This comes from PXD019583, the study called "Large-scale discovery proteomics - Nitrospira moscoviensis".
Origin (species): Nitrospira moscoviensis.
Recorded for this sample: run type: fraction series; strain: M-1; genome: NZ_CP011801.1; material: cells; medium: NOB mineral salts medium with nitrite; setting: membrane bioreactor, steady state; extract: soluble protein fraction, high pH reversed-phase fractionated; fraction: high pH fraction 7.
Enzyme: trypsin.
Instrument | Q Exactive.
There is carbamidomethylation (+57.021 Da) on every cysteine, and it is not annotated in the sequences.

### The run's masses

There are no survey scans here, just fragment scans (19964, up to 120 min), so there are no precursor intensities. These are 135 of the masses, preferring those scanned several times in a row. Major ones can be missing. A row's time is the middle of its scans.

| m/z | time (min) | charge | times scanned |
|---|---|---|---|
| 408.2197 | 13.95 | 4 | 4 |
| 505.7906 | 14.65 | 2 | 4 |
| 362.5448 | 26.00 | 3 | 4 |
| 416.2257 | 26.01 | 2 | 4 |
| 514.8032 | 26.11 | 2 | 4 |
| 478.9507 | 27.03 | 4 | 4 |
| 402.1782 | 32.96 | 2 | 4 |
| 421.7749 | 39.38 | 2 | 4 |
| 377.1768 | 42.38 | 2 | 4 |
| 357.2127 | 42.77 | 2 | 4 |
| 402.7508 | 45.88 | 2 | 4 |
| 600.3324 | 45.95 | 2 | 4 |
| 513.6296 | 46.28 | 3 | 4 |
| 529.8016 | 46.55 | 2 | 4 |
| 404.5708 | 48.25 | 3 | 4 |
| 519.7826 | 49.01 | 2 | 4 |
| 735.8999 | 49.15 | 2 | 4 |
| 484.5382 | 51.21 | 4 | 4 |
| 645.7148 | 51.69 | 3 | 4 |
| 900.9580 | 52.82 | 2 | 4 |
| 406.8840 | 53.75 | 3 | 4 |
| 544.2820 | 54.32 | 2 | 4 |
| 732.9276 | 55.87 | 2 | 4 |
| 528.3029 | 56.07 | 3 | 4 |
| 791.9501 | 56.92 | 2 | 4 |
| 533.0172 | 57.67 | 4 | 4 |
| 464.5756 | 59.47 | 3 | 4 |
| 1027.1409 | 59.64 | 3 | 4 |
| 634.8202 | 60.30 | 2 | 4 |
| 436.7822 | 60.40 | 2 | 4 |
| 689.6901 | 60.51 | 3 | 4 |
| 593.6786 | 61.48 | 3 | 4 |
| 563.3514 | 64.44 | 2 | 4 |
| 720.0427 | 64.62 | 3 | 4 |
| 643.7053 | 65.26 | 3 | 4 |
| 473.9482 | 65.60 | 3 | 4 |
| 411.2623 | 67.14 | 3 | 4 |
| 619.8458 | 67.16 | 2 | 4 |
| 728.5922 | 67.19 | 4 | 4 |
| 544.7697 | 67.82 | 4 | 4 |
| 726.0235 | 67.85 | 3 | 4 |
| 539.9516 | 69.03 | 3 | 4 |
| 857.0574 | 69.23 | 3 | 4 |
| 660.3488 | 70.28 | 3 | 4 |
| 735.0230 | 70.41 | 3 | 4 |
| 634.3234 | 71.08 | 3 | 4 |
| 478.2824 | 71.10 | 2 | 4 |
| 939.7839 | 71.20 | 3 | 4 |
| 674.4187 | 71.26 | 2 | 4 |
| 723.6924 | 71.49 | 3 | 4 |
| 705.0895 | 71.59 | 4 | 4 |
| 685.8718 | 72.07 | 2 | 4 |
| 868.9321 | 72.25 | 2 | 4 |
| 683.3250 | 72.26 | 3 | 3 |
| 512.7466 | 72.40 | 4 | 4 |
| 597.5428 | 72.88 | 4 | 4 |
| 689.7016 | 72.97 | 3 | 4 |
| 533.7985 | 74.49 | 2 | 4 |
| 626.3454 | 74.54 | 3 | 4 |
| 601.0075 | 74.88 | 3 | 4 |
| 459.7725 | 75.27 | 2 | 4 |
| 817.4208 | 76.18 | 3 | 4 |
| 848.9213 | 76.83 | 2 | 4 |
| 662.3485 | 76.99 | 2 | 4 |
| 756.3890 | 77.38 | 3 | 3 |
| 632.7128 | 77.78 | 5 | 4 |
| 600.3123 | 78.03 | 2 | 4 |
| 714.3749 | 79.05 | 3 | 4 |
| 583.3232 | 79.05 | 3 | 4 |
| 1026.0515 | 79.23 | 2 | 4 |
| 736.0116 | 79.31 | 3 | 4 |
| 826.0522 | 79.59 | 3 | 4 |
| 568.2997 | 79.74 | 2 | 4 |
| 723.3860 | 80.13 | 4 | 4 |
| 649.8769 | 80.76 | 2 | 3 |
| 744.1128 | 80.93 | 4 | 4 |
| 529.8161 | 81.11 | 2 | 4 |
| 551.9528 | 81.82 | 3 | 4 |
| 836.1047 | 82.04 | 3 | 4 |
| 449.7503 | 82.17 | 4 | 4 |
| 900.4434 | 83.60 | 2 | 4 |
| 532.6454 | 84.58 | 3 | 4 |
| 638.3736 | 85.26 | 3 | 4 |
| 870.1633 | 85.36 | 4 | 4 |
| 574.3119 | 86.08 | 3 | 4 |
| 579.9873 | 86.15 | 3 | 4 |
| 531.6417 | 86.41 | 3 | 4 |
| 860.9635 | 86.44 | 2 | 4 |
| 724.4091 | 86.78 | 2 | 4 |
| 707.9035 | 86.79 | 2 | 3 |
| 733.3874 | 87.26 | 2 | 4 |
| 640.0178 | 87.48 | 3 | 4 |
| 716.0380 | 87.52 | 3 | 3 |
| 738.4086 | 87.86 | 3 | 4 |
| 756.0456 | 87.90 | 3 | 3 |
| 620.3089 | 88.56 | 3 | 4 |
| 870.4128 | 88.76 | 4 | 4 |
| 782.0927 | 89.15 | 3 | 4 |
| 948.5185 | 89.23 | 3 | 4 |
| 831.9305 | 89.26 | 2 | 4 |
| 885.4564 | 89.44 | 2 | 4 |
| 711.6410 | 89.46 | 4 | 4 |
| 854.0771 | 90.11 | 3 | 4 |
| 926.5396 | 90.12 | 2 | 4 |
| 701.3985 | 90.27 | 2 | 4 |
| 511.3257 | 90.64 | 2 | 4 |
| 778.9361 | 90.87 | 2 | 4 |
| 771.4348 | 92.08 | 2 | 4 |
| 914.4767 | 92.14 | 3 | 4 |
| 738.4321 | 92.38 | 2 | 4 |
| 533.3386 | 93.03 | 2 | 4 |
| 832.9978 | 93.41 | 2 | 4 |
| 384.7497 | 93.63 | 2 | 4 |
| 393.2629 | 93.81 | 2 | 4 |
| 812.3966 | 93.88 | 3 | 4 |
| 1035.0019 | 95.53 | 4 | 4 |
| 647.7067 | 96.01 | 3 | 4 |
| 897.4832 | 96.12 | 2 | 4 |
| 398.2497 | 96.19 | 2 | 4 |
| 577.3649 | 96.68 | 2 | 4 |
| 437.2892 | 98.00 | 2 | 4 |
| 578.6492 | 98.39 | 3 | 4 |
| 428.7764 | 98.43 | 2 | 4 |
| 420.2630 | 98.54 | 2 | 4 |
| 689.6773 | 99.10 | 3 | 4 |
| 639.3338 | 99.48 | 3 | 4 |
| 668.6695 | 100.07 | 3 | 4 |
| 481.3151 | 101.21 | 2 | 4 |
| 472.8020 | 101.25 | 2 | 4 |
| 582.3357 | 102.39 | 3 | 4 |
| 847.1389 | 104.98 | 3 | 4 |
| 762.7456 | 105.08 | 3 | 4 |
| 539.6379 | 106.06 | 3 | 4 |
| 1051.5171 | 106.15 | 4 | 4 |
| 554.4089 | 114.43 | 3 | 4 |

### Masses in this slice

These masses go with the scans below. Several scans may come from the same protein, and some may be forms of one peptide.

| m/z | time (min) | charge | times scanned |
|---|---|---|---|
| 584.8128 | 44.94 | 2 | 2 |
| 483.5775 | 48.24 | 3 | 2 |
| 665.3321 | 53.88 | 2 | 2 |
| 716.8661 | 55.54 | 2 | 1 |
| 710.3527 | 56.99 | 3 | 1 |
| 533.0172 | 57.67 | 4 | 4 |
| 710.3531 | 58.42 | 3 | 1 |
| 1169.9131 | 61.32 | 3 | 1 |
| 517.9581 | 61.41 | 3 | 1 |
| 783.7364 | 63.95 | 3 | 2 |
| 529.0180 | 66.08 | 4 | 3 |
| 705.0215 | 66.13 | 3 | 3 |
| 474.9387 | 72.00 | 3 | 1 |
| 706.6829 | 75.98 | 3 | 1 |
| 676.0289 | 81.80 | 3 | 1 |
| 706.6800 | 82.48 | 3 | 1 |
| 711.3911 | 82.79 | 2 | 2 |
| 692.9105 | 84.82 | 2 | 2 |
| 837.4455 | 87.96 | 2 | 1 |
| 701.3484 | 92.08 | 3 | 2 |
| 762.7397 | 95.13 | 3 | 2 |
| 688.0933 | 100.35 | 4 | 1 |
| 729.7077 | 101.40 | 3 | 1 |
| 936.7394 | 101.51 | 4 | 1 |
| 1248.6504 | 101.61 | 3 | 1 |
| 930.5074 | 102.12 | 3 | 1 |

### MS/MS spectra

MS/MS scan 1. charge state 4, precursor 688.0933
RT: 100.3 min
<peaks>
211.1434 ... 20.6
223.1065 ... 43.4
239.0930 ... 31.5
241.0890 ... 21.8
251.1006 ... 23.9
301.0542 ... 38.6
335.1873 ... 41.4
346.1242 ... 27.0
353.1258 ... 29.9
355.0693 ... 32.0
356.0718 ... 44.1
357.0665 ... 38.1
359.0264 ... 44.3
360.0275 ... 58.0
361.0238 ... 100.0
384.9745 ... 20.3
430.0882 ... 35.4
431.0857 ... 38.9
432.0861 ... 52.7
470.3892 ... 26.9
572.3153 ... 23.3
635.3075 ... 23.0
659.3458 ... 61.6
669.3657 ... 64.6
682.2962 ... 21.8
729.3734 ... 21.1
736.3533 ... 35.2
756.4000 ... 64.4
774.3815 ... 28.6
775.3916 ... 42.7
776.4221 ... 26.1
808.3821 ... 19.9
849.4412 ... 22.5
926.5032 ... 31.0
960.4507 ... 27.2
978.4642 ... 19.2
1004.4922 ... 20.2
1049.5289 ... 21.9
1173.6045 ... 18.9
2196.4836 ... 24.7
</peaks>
Best candidate: ASSYMFFKPNLKDVAAELTDEMIK as its M+1 isotope [possible]
Source protein: Lipoprotein (NITMOv2_2289, A0A0K2GCM1), if the peptide is right
Assignments:
y5: 635.3075
y6: 736.3533
y7: 849.4412
y9: 1049.5289

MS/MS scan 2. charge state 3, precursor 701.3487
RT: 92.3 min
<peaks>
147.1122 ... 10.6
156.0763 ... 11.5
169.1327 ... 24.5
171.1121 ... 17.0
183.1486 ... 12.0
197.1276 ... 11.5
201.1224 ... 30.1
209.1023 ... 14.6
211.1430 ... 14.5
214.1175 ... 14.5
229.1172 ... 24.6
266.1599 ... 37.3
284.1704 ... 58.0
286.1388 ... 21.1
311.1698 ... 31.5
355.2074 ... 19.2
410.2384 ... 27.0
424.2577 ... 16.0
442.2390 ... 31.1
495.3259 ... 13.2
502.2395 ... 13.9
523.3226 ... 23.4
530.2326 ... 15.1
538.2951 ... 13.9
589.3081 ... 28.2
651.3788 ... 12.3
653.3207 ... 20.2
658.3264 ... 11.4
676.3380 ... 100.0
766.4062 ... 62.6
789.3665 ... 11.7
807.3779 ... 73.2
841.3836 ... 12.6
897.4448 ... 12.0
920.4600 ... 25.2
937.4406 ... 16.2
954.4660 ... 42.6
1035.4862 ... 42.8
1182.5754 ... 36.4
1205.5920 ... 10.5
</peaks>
Best candidate: IPVNVQDMGIDLMSFSAHK [probable]
Source protein: Cysteine desulfurase IscS (iscS, A0A0K2GIC1)
Assignments:
y1: 147.1122
y2: 284.1704
y3: 355.2074
y4: 442.2390
y5: 589.3081
y6: 676.3380
y7: 807.3779
y8: 920.4600
y9: 1035.4862
y11: 1205.5920
b2: 211.1430
b4: 424.2577
b5: 523.3226
b6: 651.3788
b7: 766.4062
b8: 897.4448
b9: 954.4660
b11: 1182.5754
y2-H2O: 266.1599
y6-H2O: 658.3264
y7-H2O: 789.3665
b9-NH3: 937.4406
a2: 183.1486
a5: 495.3259
int. PV-CO: 169.1327
int. GI: 171.1121
int. PV: 197.1276
int. ID-CO: 201.1224
int. AH: 209.1023
int. VN: 214.1175
int. ID: 229.1172
int. GID: 286.1388
int. PVN: 311.1698
int. PVNV: 410.2384
int. PVNVQ: 538.2951
int. PVNVQD: 653.3207

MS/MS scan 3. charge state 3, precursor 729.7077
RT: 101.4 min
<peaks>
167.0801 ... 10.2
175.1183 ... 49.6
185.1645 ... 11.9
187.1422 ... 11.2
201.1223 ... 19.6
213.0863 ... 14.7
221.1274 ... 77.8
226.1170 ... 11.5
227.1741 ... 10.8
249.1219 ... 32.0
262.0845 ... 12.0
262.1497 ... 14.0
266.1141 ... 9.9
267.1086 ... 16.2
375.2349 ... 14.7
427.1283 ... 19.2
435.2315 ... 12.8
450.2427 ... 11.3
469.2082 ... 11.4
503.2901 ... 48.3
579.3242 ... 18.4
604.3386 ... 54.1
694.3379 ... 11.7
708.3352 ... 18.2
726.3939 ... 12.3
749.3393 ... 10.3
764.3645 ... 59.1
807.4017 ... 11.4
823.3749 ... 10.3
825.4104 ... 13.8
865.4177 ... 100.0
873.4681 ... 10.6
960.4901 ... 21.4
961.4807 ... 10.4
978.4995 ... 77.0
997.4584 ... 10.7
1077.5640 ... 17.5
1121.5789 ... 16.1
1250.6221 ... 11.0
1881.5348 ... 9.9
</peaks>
Best candidate: TFYGLSGVGDLVLTCTGALSR [confident]
Source protein: Glycerol-3-phosphate dehydrogenase [NAD(P)+] (gpsA, A0A0K2G7I1)
Assignments:
y1: 175.1183
y2: 262.1497
y3: 375.2349
y5: 503.2901
y6: 604.3386
y7: 764.3645
y8: 865.4177
y9: 978.4995
y10: 1077.5640
b2: 249.1219
b4: 469.2082
b8: 825.4104
b10: 997.4584
y9-H2O: 960.4901
y9-NH3: 961.4807
b7-H2O: 708.3352
b8-H2O: 807.4017
a2: 221.1274
int. LS: 201.1223
int. TC: 262.0845

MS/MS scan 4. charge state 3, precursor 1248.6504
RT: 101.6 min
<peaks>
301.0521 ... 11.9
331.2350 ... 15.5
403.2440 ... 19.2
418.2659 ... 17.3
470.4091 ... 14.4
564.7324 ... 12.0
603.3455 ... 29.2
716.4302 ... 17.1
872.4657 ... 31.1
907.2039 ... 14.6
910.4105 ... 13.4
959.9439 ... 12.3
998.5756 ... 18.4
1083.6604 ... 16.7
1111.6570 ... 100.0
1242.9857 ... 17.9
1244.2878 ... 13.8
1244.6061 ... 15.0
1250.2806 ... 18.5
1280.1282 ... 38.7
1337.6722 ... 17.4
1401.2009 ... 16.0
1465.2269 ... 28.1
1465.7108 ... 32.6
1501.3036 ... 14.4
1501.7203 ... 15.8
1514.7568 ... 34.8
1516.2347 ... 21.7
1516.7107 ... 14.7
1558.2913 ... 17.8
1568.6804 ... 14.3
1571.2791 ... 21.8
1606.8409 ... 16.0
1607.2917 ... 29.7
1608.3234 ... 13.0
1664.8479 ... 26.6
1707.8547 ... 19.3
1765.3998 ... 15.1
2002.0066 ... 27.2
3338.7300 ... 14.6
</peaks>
Best candidate: VFRPQSIAVLPPMASQYDSAREDIQEVIANSLAK [probable]
Source protein: Lipoprotein (NITMOv2_2289, A0A0K2GCM1)
Assignments:
y3: 331.2350
y4: 418.2659
y6: 603.3455
y7: 716.4302
y16++: 872.4657
b3: 403.2440
b9: 998.5756
b10: 1111.6570
b23++: 1280.1282
b26++: 1465.2269
b27++: 1514.7568
b29++: 1606.8409
a10: 1083.6604
p-NH3+++: 1242.9857

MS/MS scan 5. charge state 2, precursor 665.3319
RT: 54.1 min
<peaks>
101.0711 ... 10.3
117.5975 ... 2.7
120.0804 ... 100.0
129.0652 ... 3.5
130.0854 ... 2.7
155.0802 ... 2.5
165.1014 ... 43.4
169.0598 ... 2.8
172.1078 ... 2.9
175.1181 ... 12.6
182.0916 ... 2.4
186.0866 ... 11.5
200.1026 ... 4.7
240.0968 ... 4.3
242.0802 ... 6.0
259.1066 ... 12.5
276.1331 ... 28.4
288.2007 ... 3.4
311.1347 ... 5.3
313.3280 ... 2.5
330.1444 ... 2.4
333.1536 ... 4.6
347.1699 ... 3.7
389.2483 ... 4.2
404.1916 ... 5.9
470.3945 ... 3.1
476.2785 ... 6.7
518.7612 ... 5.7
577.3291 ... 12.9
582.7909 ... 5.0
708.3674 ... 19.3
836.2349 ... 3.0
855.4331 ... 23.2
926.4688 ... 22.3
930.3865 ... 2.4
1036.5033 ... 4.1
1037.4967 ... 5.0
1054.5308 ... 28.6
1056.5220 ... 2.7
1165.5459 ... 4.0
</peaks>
Best candidate: FQQAFMTSTLR [confident]
Source protein: Glycerol-3-phosphate dehydrogenase [NAD(P)+] (gpsA, A0A0K2G7I1)
Assignments:
y1: 175.1181
y2: 288.2007
y3: 389.2483
y4: 476.2785
y5: 577.3291
y6: 708.3674
y7: 855.4331
y8: 926.4688
y9: 1054.5308
b2: 276.1331
b3: 404.1916
y9-NH3: 1037.4967
y9-H2O++: 518.7612
y10-H2O++: 582.7909
b2-NH3: 259.1066
int. QA-CO: 172.1078
int. QA: 200.1026
int. QAF: 347.1699
imm(Q): 101.0711
imm(F): 120.0804

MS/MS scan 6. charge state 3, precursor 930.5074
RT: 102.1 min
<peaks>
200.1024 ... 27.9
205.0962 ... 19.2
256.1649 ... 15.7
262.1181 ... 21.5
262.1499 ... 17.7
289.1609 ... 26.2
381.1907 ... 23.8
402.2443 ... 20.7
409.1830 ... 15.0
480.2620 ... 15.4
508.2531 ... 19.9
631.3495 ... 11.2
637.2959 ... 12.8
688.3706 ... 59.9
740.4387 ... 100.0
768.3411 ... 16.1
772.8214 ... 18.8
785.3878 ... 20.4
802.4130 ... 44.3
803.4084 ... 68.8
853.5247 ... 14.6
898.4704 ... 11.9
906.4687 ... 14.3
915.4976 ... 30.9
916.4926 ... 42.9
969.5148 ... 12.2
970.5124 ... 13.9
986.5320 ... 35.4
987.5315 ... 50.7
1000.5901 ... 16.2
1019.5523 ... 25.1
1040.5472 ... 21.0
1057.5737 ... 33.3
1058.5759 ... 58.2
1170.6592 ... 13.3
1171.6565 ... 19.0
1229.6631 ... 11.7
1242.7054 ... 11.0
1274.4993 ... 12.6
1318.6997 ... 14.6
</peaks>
Best candidate: ATLSPHDALLIADIQNDFLPGGALGIR as its M+1 isotope [probable]
Source protein: nicotinamidase (pncA, A0A0K2GGY0)
Assignments:
y8: 740.4387
y9: 853.5247
y10: 1000.5901
y12: 1229.6631
b9: 906.4687
b10: 1019.5523
b13: 1318.6997

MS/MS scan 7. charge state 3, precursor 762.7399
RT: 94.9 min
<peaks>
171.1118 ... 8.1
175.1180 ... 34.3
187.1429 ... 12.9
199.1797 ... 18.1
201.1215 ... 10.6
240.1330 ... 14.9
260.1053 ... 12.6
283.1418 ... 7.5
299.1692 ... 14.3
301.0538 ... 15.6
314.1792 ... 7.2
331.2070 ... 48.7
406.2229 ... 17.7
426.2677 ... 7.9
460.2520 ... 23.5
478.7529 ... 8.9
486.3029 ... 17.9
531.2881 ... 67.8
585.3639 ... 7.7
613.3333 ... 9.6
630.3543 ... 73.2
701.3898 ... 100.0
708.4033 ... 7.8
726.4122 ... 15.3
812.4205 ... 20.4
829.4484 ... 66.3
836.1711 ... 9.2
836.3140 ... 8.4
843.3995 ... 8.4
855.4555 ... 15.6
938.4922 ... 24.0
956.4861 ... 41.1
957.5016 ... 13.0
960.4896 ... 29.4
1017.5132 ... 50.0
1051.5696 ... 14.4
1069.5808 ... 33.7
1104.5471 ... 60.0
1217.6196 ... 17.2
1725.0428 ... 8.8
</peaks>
Best candidate: LGQGEKLETILSGMQAVAEGVR [confident]
Source protein: Glycerol-3-phosphate dehydrogenase [NAD(P)+] (gpsA, A0A0K2G7I1)
Assignments:
y1: 175.1180
y3: 331.2070
y4: 460.2520
y5: 531.2881
y6: 630.3543
y7: 701.3898
y8: 829.4484
y9: 960.4896
y10: 1017.5132
y11: 1104.5471
y12: 1217.6196
b2: 171.1118
b3: 299.1692
b6: 613.3333
b7: 726.4122
b8: 855.4555
b9: 956.4861
b9++: 478.7529
b10: 1069.5808
y3-NH3: 314.1792
y8-NH3: 812.4205
y8-H2O++: 406.2229
y18-NH3++: 957.5016
b7-H2O: 708.4033
b9-H2O: 938.4922
b10-H2O: 1051.5696
int. LS: 201.1215
int. MQ: 260.1053

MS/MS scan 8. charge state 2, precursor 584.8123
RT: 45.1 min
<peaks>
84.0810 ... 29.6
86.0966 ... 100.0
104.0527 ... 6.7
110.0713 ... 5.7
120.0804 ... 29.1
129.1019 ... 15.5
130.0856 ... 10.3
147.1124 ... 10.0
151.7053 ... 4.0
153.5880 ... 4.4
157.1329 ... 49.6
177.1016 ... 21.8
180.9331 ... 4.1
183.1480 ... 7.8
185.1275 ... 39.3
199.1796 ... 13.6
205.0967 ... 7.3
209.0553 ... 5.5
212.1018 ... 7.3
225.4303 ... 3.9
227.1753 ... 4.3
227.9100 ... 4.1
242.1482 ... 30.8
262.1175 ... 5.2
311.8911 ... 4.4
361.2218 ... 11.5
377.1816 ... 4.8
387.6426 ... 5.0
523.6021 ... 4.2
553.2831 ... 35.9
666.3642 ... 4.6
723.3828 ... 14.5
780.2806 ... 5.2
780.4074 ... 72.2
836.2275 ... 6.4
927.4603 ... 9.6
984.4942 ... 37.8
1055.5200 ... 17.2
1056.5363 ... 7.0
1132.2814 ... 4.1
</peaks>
Best candidate: IAGGRYTFAGR [probable]
Source protein: Putative Aldose 1-epimerase (NITMOv2_4372, A0A0K2GJD4)
Assignments:
y9: 984.4942
y10: 1055.5200
b2: 185.1275
b3: 242.1482
a2: 157.1329
int. TFAG: 377.1816
imm(L/I): 86.0966
imm(F): 120.0804

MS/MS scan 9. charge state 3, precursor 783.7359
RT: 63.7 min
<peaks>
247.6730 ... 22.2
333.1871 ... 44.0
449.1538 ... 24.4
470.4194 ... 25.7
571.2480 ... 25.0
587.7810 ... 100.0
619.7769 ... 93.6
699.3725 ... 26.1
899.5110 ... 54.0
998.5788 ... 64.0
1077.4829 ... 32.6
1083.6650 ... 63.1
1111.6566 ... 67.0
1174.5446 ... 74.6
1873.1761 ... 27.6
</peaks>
Best candidate: VFRPQSIAVLPPM[Oxidation]ASQYDSAR [probable]
Source protein: Lipoprotein (NITMOv2_2289, A0A0K2GCM1)
Assignments:
y3: 333.1871
y10++: 571.2480
y11++: 619.7769
b8: 899.5110
b9: 998.5788
b10: 1111.6566
y11-CH4SO: 1174.5446
y11-CH4SO++: 587.7810
a10: 1083.6650

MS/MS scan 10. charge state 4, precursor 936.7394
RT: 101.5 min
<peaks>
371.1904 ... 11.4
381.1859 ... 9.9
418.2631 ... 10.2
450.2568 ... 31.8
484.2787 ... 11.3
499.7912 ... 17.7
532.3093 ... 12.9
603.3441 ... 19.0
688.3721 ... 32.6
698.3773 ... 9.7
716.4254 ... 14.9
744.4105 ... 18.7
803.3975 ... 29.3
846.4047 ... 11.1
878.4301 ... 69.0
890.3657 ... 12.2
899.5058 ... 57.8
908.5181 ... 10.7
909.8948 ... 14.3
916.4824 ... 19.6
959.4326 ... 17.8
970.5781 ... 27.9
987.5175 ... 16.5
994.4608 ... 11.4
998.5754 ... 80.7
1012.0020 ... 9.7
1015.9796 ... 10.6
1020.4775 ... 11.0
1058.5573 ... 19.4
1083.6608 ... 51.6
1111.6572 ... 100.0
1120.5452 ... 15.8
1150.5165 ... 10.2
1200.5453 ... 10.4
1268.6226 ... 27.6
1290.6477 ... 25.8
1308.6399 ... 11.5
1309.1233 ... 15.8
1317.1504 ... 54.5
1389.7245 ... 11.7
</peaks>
Same neutral mass as scan 4, at another charge and at about the same time. Shared peaks include that scan's b9, b10, y4, y6 and y7.
Best candidate: VFRPQSIAVLPPMASQYDSAREDIQEVIANSLAK [possible]
Source protein: Lipoprotein (NITMOv2_2289, A0A0K2GCM1), if the peptide is right
Assignments:
y4: 418.2631
y5: 532.3093
y6: 603.3441
y7: 716.4254
y23++: 1268.6226
y24++: 1317.1504
y24+++: 878.4301
b8: 899.5058
b8++: 450.2568
b9: 998.5754
b9++: 499.7912
b10: 1111.6572
y24-NH3++: 1308.6399
a9: 970.5781
a10: 1083.6608
int. IQE: 371.1904

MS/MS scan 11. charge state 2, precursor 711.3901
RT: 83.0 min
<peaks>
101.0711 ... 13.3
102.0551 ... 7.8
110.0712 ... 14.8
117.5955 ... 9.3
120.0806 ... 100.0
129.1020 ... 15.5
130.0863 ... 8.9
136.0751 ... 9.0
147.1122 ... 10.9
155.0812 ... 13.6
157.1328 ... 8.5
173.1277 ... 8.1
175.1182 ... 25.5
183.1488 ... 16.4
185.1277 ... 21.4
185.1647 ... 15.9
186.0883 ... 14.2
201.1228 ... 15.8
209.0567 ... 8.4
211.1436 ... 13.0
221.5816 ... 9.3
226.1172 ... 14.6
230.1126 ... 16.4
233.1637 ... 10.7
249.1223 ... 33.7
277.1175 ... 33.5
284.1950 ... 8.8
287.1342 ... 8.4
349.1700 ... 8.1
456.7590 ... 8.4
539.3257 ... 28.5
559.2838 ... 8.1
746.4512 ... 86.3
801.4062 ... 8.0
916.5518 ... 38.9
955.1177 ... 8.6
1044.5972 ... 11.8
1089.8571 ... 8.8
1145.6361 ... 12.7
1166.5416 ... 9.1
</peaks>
Best candidate: FETQGLPIFLTR [probable]
Source protein: nicotinamidase (pncA, A0A0K2GGY0)
Assignments:
y1: 175.1182
y6: 746.4512
y8: 916.5518
b2: 277.1175
a2: 249.1223
int. LP-CO: 183.1488
int. QG: 186.0883
int. LP: 211.1436
int. TQ: 230.1126
int. TQG: 287.1342
imm(Q): 101.0711
imm(E): 102.0551
imm(F): 120.0806

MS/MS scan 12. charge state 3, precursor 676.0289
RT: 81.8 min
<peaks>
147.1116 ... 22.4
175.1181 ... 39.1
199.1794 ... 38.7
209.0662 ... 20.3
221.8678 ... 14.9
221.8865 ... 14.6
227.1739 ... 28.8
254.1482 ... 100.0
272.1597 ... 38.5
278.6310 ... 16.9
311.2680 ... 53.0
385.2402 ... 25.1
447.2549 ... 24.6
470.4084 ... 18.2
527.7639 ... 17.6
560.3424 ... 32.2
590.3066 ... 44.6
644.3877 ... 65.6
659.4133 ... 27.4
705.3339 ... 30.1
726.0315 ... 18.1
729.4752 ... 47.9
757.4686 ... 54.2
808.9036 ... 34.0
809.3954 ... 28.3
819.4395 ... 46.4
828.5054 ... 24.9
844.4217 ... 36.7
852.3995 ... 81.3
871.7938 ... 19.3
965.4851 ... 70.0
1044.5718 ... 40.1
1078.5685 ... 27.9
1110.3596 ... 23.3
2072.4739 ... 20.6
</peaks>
Best candidate: RLFIGGLATDYCVLNSVK [confident]
Source protein: nicotinamidase (pncA, A0A0K2GGY0)
Assignments:
y1: 147.1116
y4: 447.2549
y5: 560.3424
y6: 659.4133
y7: 819.4395
b6: 644.3877
b7: 757.4686
b8: 828.5054
b10: 1044.5718
y5-NH3++: 272.1597
y8-NH3: 965.4851
a7: 729.4752

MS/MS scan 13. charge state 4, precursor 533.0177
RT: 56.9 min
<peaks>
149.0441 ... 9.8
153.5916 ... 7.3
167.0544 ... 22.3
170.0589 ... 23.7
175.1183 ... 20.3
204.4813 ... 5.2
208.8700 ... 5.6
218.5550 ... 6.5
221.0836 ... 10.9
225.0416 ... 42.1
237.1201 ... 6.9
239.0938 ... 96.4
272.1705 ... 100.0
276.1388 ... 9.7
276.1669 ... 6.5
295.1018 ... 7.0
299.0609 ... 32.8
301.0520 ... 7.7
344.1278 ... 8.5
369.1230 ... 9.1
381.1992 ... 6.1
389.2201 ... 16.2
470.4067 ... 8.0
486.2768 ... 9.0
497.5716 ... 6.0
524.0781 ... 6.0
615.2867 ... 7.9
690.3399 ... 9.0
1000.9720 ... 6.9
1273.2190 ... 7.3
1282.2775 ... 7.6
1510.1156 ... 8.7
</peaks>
Best candidate: M[Oxidation]KLPIFLDNHSTTPMDPR [probable]
Source protein: Cysteine desulfurase IscS (iscS, A0A0K2GIC1)
Assignments:
y1: 175.1183
y2: 272.1705
y5: 615.2867
b2: 276.1388
b3: 389.2201
b4: 486.2768
int. PMD: 344.1278

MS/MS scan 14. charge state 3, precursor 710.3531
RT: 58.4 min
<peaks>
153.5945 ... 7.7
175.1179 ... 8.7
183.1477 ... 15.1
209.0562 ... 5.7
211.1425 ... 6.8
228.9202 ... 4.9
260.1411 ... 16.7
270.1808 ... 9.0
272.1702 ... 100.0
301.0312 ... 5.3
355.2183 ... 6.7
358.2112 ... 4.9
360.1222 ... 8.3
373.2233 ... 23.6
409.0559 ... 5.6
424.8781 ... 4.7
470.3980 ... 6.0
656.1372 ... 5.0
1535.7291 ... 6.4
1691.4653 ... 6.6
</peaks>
Best candidate: MKLPIFLDNHSTTPM[Oxidation]DPR [possible]
Source protein: Cysteine desulfurase IscS (iscS, A0A0K2GIC1), if the peptide is right
Assignments:
y1: 175.1179
y2: 272.1702
b2: 260.1411
b3: 373.2233
b3-H2O: 355.2183
int. LP-CO: 183.1477
int. LP: 211.1425
int. PIF: 358.2112
int. PM[Oxidation]D: 360.1222

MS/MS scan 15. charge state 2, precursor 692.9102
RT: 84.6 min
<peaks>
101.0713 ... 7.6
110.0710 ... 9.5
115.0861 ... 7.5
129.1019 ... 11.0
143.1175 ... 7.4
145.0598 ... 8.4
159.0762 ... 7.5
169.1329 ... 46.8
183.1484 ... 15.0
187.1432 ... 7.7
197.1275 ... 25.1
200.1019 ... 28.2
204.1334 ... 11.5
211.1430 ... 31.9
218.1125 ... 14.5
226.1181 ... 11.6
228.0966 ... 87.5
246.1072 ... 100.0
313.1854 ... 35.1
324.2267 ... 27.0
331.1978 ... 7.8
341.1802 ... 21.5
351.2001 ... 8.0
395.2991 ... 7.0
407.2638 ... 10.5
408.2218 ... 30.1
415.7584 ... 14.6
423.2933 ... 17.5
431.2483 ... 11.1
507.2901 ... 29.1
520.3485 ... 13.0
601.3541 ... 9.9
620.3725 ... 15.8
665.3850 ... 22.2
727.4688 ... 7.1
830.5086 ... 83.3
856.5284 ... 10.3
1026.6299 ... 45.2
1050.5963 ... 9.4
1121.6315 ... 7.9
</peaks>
Best candidate: SGTLPVPLIVGFGK [confident]
Source protein: Cysteine desulfurase IscS (iscS, A0A0K2GIC1)
Assignments:
y2: 204.1334
y3: 351.2001
y4: 408.2218
y5: 507.2901
y6: 620.3725
y8: 830.5086
y8++: 415.7584
y10: 1026.6299
b2: 145.0598
b3: 246.1072
y1-H2O: 129.1019
b3-H2O: 228.0966
b4-H2O: 341.1802
a3: 218.1125
int. GT: 159.0762
int. PV-CO: 169.1329
int. LP-CO: 183.1484
int. PV: 197.1275
int. LP: 211.1430
int. PLI: 324.2267
int. LPVP: 407.2638
int. VPLI: 423.2933
int. PVPLI: 520.3485

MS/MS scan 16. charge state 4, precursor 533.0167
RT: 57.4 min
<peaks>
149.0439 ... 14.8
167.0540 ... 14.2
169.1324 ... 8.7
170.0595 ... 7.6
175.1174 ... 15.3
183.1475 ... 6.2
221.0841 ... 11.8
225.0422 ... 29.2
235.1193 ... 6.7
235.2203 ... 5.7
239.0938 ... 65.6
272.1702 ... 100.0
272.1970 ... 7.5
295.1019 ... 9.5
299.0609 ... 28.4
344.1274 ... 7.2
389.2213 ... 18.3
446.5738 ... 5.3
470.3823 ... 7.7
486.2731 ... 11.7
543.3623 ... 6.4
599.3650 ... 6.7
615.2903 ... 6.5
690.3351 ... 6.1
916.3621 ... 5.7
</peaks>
The same precursor as scan 13 and at about the same time. Shared peaks include that scan's b3, b4, y1, y2 and y5.
Best candidate: M[Oxidation]KLPIFLDNHSTTPMDPR [probable]
Source protein: Cysteine desulfurase IscS (iscS, A0A0K2GIC1)
Assignments:
y1: 175.1174
y2: 272.1702
y5: 615.2903
b3: 389.2213
b4: 486.2731
b5: 599.3650
int. PMD: 344.1274

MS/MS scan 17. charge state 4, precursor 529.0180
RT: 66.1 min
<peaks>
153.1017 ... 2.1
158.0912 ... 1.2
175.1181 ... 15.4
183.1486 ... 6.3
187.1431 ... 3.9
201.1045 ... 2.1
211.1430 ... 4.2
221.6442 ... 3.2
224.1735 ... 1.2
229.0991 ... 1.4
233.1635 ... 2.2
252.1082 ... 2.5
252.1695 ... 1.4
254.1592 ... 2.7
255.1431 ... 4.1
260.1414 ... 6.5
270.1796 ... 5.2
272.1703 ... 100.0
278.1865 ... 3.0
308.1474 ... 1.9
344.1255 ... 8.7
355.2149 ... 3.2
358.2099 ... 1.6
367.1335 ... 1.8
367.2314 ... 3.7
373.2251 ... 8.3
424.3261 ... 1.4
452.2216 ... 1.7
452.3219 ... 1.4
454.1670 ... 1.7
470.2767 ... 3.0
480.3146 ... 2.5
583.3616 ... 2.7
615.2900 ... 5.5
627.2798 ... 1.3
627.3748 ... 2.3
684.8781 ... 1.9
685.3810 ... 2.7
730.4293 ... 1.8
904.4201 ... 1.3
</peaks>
Relative to scan 16, the neutral mass is about 15.99 Da lighter. The peaks in common include that scan's y1, y2 and y5. Moved by the same mass: scan 16's b3 to 373.2251, b4 to 470.2767, b5 to 583.3616.
Best candidate: MKLPIFLDNHSTTPMDPR [confident]
Source protein: Cysteine desulfurase IscS (iscS, A0A0K2GIC1)
Assignments:
y1: 175.1181
y2: 272.1703
y5: 615.2900
y5++: 308.1474
y8: 904.4201
b2: 260.1414
b3: 373.2251
b4: 470.2767
b5: 583.3616
b6: 730.4293
y1-NH3: 158.0912
y2-H2O: 254.1592
y2-NH3: 255.1431
b3-H2O: 355.2149
int. LP-CO: 183.1486
int. PM-CO: 201.1045
int. LP: 211.1430
int. PM: 229.0991
int. NH: 252.1082
int. PMD: 344.1255
int. PIF: 358.2099
int. DNH: 367.1335
int. KLPI: 452.3219
int. DNHS: 454.1670

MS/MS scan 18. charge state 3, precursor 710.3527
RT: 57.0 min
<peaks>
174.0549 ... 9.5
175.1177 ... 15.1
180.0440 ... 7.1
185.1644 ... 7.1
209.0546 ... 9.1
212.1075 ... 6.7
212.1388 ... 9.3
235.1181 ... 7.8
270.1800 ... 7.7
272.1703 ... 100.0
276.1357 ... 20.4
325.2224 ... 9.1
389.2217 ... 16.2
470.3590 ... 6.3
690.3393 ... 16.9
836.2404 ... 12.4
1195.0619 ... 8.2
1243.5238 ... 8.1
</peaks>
Same neutral mass as scan 16, at another charge and at about the same time. The peaks in common include scan 16's b3, y1 and y2.
Best candidate: M[Oxidation]KLPIFLDNHSTTPMDPR [possible]
Source protein: Cysteine desulfurase IscS (iscS, A0A0K2GIC1), if the peptide is right
Assignments:
y1: 175.1177
y2: 272.1703
b2: 276.1357
b3: 389.2217
b2-CH4SO: 212.1388
b3-CH4SO: 325.2224

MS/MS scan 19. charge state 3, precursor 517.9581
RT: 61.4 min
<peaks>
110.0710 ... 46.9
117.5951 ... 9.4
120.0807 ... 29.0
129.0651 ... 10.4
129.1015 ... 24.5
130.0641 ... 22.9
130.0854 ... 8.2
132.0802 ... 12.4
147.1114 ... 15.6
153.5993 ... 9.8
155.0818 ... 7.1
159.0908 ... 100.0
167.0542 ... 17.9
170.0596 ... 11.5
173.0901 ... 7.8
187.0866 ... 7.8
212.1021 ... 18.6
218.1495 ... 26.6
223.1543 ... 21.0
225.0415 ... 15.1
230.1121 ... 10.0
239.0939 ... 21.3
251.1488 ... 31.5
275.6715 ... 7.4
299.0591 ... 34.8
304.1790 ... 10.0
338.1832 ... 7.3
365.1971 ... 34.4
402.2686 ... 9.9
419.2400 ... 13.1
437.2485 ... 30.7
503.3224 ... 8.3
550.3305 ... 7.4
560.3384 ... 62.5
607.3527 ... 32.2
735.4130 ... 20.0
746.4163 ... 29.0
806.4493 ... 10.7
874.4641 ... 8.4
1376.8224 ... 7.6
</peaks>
Best candidate: HISVIGAGAWGTALAK [confident]
Source protein: Glycerol-3-phosphate dehydrogenase [NAD(P)+] (gpsA, A0A0K2G7I1)
Assignments:
y1: 147.1114
y2: 218.1495
y4: 402.2686
y5: 503.3224
y6: 560.3384
y7: 746.4163
y9: 874.4641
b2: 251.1488
b3: 338.1832
b4: 437.2485
b5: 550.3305
b5++: 275.6715
b6: 607.3527
b6++: 304.1790
b8: 735.4130
b9: 806.4493
y1-H2O: 129.1015
y1-NH3: 130.0854
y7-NH3++: 365.1971
b4-H2O: 419.2400
a2: 223.1543
int. GA: 129.0651
int. TA-H2O: 155.0818
int. TA: 173.0901
int. GTA-H2O: 212.1021
int. GTA: 230.1121
imm(H): 110.0710
imm(W): 159.0908

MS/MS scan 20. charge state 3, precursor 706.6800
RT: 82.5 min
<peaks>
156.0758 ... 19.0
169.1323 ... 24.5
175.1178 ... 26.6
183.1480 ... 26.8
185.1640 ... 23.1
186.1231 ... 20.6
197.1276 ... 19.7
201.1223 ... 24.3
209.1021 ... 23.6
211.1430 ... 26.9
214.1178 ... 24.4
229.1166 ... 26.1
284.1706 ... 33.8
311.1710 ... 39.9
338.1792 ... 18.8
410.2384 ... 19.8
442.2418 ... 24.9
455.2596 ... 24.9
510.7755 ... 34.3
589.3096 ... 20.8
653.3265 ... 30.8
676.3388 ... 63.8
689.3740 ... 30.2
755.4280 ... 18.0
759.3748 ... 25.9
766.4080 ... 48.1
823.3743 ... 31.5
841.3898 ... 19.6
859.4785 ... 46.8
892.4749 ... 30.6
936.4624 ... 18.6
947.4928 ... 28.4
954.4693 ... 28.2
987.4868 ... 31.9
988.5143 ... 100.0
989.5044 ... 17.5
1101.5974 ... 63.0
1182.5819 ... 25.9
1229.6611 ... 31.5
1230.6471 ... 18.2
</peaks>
Against scan 2, the neutral mass is about 15.99 Da heavier. Shared peaks include that scan's b2, b7, b9, b11, y2, y4, y5 and y6. Shifted by that mass: that scan's y7 to 823.3743, y8 to 936.4624.
Best candidate: IPVNVQDMGIDLM[Oxidation]SFSAHK [confident]
Source protein: Cysteine desulfurase IscS (iscS, A0A0K2GIC1)
Assignments:
y2: 284.1706
y4: 442.2418
y5: 589.3096
y6: 676.3388
y7: 823.3743
y8: 936.4624
b2: 211.1430
b7: 766.4080
b9: 954.4693
b11: 1182.5819
y3-NH3: 338.1792
y7-CH4SO: 759.3748
y9-CH4SO: 987.4868
a2: 183.1480
int. PVN: 311.1710
int. PVNV: 410.2384
int. PVNVQD: 653.3265

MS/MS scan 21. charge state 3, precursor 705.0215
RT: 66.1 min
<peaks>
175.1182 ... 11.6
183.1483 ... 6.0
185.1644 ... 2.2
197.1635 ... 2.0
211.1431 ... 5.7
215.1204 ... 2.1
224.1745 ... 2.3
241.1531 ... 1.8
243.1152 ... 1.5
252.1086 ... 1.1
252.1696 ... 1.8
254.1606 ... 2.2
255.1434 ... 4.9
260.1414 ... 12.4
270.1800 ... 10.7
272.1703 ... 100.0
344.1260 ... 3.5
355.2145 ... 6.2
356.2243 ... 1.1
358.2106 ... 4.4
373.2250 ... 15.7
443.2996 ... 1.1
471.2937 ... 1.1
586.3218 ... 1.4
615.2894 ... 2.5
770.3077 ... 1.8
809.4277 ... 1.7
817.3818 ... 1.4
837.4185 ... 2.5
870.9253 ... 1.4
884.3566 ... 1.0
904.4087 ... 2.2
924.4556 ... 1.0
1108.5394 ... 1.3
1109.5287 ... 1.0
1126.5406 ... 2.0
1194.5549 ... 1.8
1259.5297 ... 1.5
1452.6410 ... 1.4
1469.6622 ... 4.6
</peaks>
Same neutral mass as scan 17, in a different charge state and at about the same time. Recurring here: that scan's b2, b3, y1, y2, y5 and y8.
Best candidate: MKLPIFLDNHSTTPMDPR [probable]
Source protein: Cysteine desulfurase IscS (iscS, A0A0K2GIC1)
Assignments:
y1: 175.1182
y2: 272.1703
y5: 615.2894
y7: 817.3818
y8: 904.4087
y15++: 870.9253
b2: 260.1414
b3: 373.2250
y2-H2O: 254.1606
y2-NH3: 255.1434
b2-NH3: 243.1152
b3-H2O: 355.2145
int. LP-CO: 183.1483
int. LP: 211.1431
int. NH: 252.1086
int. PMD: 344.1260
int. PIF: 358.2106
int. LPIF: 471.2937
int. PIFLD: 586.3218

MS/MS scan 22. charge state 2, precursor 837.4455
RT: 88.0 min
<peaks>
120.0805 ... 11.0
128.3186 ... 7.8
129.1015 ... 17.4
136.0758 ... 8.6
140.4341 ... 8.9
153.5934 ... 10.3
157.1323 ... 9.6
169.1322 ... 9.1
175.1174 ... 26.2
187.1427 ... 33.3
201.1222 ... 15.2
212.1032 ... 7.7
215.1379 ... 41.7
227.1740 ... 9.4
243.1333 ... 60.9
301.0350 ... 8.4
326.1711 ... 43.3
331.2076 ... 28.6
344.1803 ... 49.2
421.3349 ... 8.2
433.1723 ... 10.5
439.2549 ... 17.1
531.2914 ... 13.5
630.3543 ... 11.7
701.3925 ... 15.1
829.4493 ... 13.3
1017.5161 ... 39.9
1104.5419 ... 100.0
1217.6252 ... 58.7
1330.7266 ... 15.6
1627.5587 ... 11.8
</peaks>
Relative to scan 7, the neutral mass is about 612.32 Da lighter. The peaks in common include scan 7's y3, y5, y6, y7, y8, y10, y11 and y12. Moved by the same mass: that scan's b8 to 243.1333 (b2 here).
Best candidate: LETILSGMQAVAEGVR [confident]
Source protein: Glycerol-3-phosphate dehydrogenase [NAD(P)+] (gpsA, A0A0K2G7I1)
Assignments:
y1: 175.1174
y3: 331.2076
y5: 531.2914
y6: 630.3543
y7: 701.3925
y8: 829.4493
y10: 1017.5161
y11: 1104.5419
y12: 1217.6252
b2: 243.1333
b3: 344.1803
b3-H2O: 326.1711
b4-H2O: 439.2549
a2: 215.1379
int. LS: 201.1222
int. IL: 227.1740

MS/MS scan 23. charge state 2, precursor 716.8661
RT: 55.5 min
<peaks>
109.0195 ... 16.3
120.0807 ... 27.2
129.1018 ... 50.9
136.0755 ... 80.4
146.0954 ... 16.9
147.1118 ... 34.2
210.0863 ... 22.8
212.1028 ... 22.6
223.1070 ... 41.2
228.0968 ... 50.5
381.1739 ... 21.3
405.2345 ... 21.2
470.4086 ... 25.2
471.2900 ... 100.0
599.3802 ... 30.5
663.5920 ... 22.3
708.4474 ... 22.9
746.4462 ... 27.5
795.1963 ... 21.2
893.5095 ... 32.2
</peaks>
Best candidate: ASSYMFFKPNLK [probable]
Source protein: Lipoprotein (NITMOv2_2289, A0A0K2GCM1)
Assignments:
y1: 147.1118
y4: 471.2900
y5: 599.3802
y6: 746.4462
y7: 893.5095
y1-H2O: 129.1018
b3-H2O: 228.0968
imm(F): 120.0807
imm(Y): 136.0755

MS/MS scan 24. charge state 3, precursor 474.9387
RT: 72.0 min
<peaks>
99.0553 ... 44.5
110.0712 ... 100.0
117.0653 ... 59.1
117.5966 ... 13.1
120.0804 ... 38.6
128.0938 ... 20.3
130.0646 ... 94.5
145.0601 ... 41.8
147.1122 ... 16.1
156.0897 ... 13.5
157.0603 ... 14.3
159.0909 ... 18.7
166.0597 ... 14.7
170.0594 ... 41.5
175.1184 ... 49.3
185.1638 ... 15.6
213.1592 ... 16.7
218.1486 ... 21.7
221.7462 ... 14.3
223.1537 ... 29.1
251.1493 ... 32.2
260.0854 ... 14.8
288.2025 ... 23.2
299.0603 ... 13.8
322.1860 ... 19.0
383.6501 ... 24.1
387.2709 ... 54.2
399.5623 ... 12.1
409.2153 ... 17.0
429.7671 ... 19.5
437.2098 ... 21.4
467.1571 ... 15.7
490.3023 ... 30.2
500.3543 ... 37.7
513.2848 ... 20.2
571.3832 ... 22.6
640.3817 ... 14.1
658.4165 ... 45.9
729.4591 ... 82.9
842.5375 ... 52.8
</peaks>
Best candidate: GSDALHLASALVLR [confident]
Source protein: Toxin-antitoxin system, toxin component, PIN family (NITMOv2_1542, A0A0K2GBK9)
Assignments:
y1: 175.1184
y2: 288.2025
y3: 387.2709
y4: 500.3543
y5: 571.3832
y6: 658.4165
y7: 729.4591
y8: 842.5375
y9++: 490.3023
b2: 145.0601
b3: 260.0854
a2: 117.0653
int. LV-CO: 185.1638
int. LV: 213.1592
int. LH-CO: 223.1537
int. LH: 251.1493
int. ALH: 322.1860
int. HLAS: 409.2153
int. DALH: 437.2098
imm(H): 110.0712

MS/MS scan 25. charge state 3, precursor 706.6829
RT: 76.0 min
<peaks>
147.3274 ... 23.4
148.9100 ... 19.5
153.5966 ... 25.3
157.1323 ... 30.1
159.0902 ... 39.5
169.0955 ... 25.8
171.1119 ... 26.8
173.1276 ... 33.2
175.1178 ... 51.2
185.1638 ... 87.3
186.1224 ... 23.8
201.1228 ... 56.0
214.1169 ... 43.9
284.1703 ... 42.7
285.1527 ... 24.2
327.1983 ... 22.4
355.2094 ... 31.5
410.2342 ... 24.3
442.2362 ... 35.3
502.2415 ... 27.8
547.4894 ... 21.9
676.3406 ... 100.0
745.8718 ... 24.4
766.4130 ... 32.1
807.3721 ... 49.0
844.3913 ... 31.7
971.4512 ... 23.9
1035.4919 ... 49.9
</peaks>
Same precursor as scan 20, but 7 min earlier. A modification may sit on another residue here, which would move the fragments between the two sites. The peaks in common include that scan's b7, y2, y4 and y6.
Best candidate: IPVNVQDM[Oxidation]GIDLMSFSAHK [probable]
Source protein: Cysteine desulfurase IscS (iscS, A0A0K2GIC1)
Assignments:
y2: 284.1703
y3: 355.2094
y4: 442.2362
y6: 676.3406
y7: 807.3721
y9: 1035.4919
b7: 766.4130

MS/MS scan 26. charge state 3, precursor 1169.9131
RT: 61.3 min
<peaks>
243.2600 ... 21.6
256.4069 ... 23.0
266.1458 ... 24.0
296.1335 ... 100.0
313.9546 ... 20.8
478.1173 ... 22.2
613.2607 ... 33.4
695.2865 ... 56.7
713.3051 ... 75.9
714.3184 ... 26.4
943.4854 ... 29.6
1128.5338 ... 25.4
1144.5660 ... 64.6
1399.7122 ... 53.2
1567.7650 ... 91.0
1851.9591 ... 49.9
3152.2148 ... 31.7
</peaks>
Best candidate: none found

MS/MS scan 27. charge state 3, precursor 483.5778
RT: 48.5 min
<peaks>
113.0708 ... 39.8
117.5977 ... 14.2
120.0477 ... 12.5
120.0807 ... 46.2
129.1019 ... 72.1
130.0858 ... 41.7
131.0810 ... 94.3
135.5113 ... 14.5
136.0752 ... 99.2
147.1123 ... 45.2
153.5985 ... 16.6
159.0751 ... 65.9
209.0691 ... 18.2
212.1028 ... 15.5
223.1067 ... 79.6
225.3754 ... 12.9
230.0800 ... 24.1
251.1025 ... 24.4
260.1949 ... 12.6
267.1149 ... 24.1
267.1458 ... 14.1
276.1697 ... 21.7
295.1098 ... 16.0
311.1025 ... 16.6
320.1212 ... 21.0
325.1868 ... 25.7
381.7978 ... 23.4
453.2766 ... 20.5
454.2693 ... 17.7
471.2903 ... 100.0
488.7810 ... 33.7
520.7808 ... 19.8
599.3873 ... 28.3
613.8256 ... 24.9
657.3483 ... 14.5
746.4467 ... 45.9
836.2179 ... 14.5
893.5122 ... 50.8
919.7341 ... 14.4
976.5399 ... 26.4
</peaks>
Relative to scan 23, this peptide measures about 15.99 Da heavier. Shared peaks include that scan's y1, y4, y5, y6 and y7.
Best candidate: ASSYM[Oxidation]FFKPNLK [confident]
Source protein: Lipoprotein (NITMOv2_2289, A0A0K2GCM1)
Assignments:
y1: 147.1123
y2: 260.1949
y4: 471.2903
y5: 599.3873
y6: 746.4467
y7: 893.5122
y8++: 520.7808
b2: 159.0751
y1-H2O: 129.1019
y1-NH3: 130.0858
y4-H2O: 453.2766
y4-NH3: 454.2693
y8-CH4SO++: 488.7810
a2: 131.0810
int. PN: 212.1028
int. SY-CO: 223.1067
int. SY: 251.1025
int. M[Oxidation]F-CO: 267.1149
int. FK: 276.1697
int. M[Oxidation]F: 295.1098
int. YM[Oxidation]: 311.1025
int. PNL: 325.1868
imm(F): 120.0807
imm(Y): 136.0752

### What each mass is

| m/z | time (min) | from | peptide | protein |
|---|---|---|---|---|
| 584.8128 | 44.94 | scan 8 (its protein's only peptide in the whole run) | IAGGRYTFAGR | Putative Aldose 1-epimerase (A0A0K2GJD4) (rests on one peptide) |
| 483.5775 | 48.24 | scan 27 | ASSYM[Oxidation]FFKPNLK | Lipoprotein (A0A0K2GCM1) |
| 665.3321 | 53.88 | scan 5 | FQQAFMTSTLR | gpsA |
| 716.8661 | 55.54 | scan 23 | ASSYMFFKPNLK | Lipoprotein (A0A0K2GCM1) |
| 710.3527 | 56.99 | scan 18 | M[Oxidation]KLPIFLDNHSTTPMDPR (uncertain) | iscS, if the peptide is right |
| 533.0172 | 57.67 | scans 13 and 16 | M[Oxidation]KLPIFLDNHSTTPMDPR | iscS |
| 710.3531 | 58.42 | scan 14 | MKLPIFLDNHSTTPM[Oxidation]DPR (uncertain) | iscS, if the peptide is right |
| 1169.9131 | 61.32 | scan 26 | unknown | - |
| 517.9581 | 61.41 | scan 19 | HISVIGAGAWGTALAK | gpsA |
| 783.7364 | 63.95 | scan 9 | VFRPQSIAVLPPM[Oxidation]ASQYDSAR | Lipoprotein (A0A0K2GCM1) |
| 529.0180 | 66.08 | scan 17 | MKLPIFLDNHSTTPMDPR | iscS |
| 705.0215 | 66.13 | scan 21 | MKLPIFLDNHSTTPMDPR | iscS |
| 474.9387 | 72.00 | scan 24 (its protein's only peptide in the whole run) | GSDALHLASALVLR | Toxin-antitoxin system, toxin component, PIN family (A0A0K2GBK9) (rests on one peptide) |
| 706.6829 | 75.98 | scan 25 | IPVNVQDM[Oxidation]GIDLMSFSAHK | iscS |
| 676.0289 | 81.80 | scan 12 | RLFIGGLATDYCVLNSVK | pncA |
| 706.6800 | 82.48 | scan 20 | IPVNVQDMGIDLM[Oxidation]SFSAHK | iscS |
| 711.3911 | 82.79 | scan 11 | FETQGLPIFLTR | pncA |
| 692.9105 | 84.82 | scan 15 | SGTLPVPLIVGFGK | iscS |
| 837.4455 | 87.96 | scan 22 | LETILSGMQAVAEGVR | gpsA |
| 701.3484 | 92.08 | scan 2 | IPVNVQDMGIDLMSFSAHK | iscS |
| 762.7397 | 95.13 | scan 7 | LGQGEKLETILSGMQAVAEGVR | gpsA |
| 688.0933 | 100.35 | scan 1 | ASSYMFFKPNLKDVAAELTDEMIK as its M+1 isotope (uncertain) | Lipoprotein (A0A0K2GCM1), if the peptide is right |
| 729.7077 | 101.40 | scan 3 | TFYGLSGVGDLVLTCTGALSR | gpsA |
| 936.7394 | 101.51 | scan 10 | VFRPQSIAVLPPMASQYDSAREDIQEVIANSLAK (uncertain) | Lipoprotein (A0A0K2GCM1), if the peptide is right |
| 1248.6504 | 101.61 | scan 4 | VFRPQSIAVLPPMASQYDSAREDIQEVIANSLAK | Lipoprotein (A0A0K2GCM1) |
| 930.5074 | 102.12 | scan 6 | ATLSPHDALLIADIQNDFLPGGALGIR as its M+1 isotope | pncA |

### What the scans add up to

- Scans 2, 13, 15, 16, 17, 20, 21 and 25: 3 peptides of Cysteine desulfurase IscS (iscS, A0A0K2GIC1). These scans cover residues 1-18, 187-205 and 241-254 of its 405 residues. Scans 14 and 18 may belong here too.
- Scans 3, 5, 7, 19 and 22: 5 peptides of Glycerol-3-phosphate dehydrogenase [NAD(P)+] (gpsA, A0A0K2G7I1). These scans cover residues 8-23, 170-180, 241-261 and 269-290 of its 341 residues.
- Scans 4, 9, 23 and 27: 3 peptides of Lipoprotein (NITMOv2_2289, A0A0K2GCM1). These scans cover residues 37-70 and 171-182 of its 205 residues. Scans 1 and 10 may belong here too.
- Scans 6, 11 and 12: 3 peptides of nicotinamidase (pncA, A0A0K2GGY0). These scans cover residues 2-28, 44-55 and 128-145 of its 193 residues.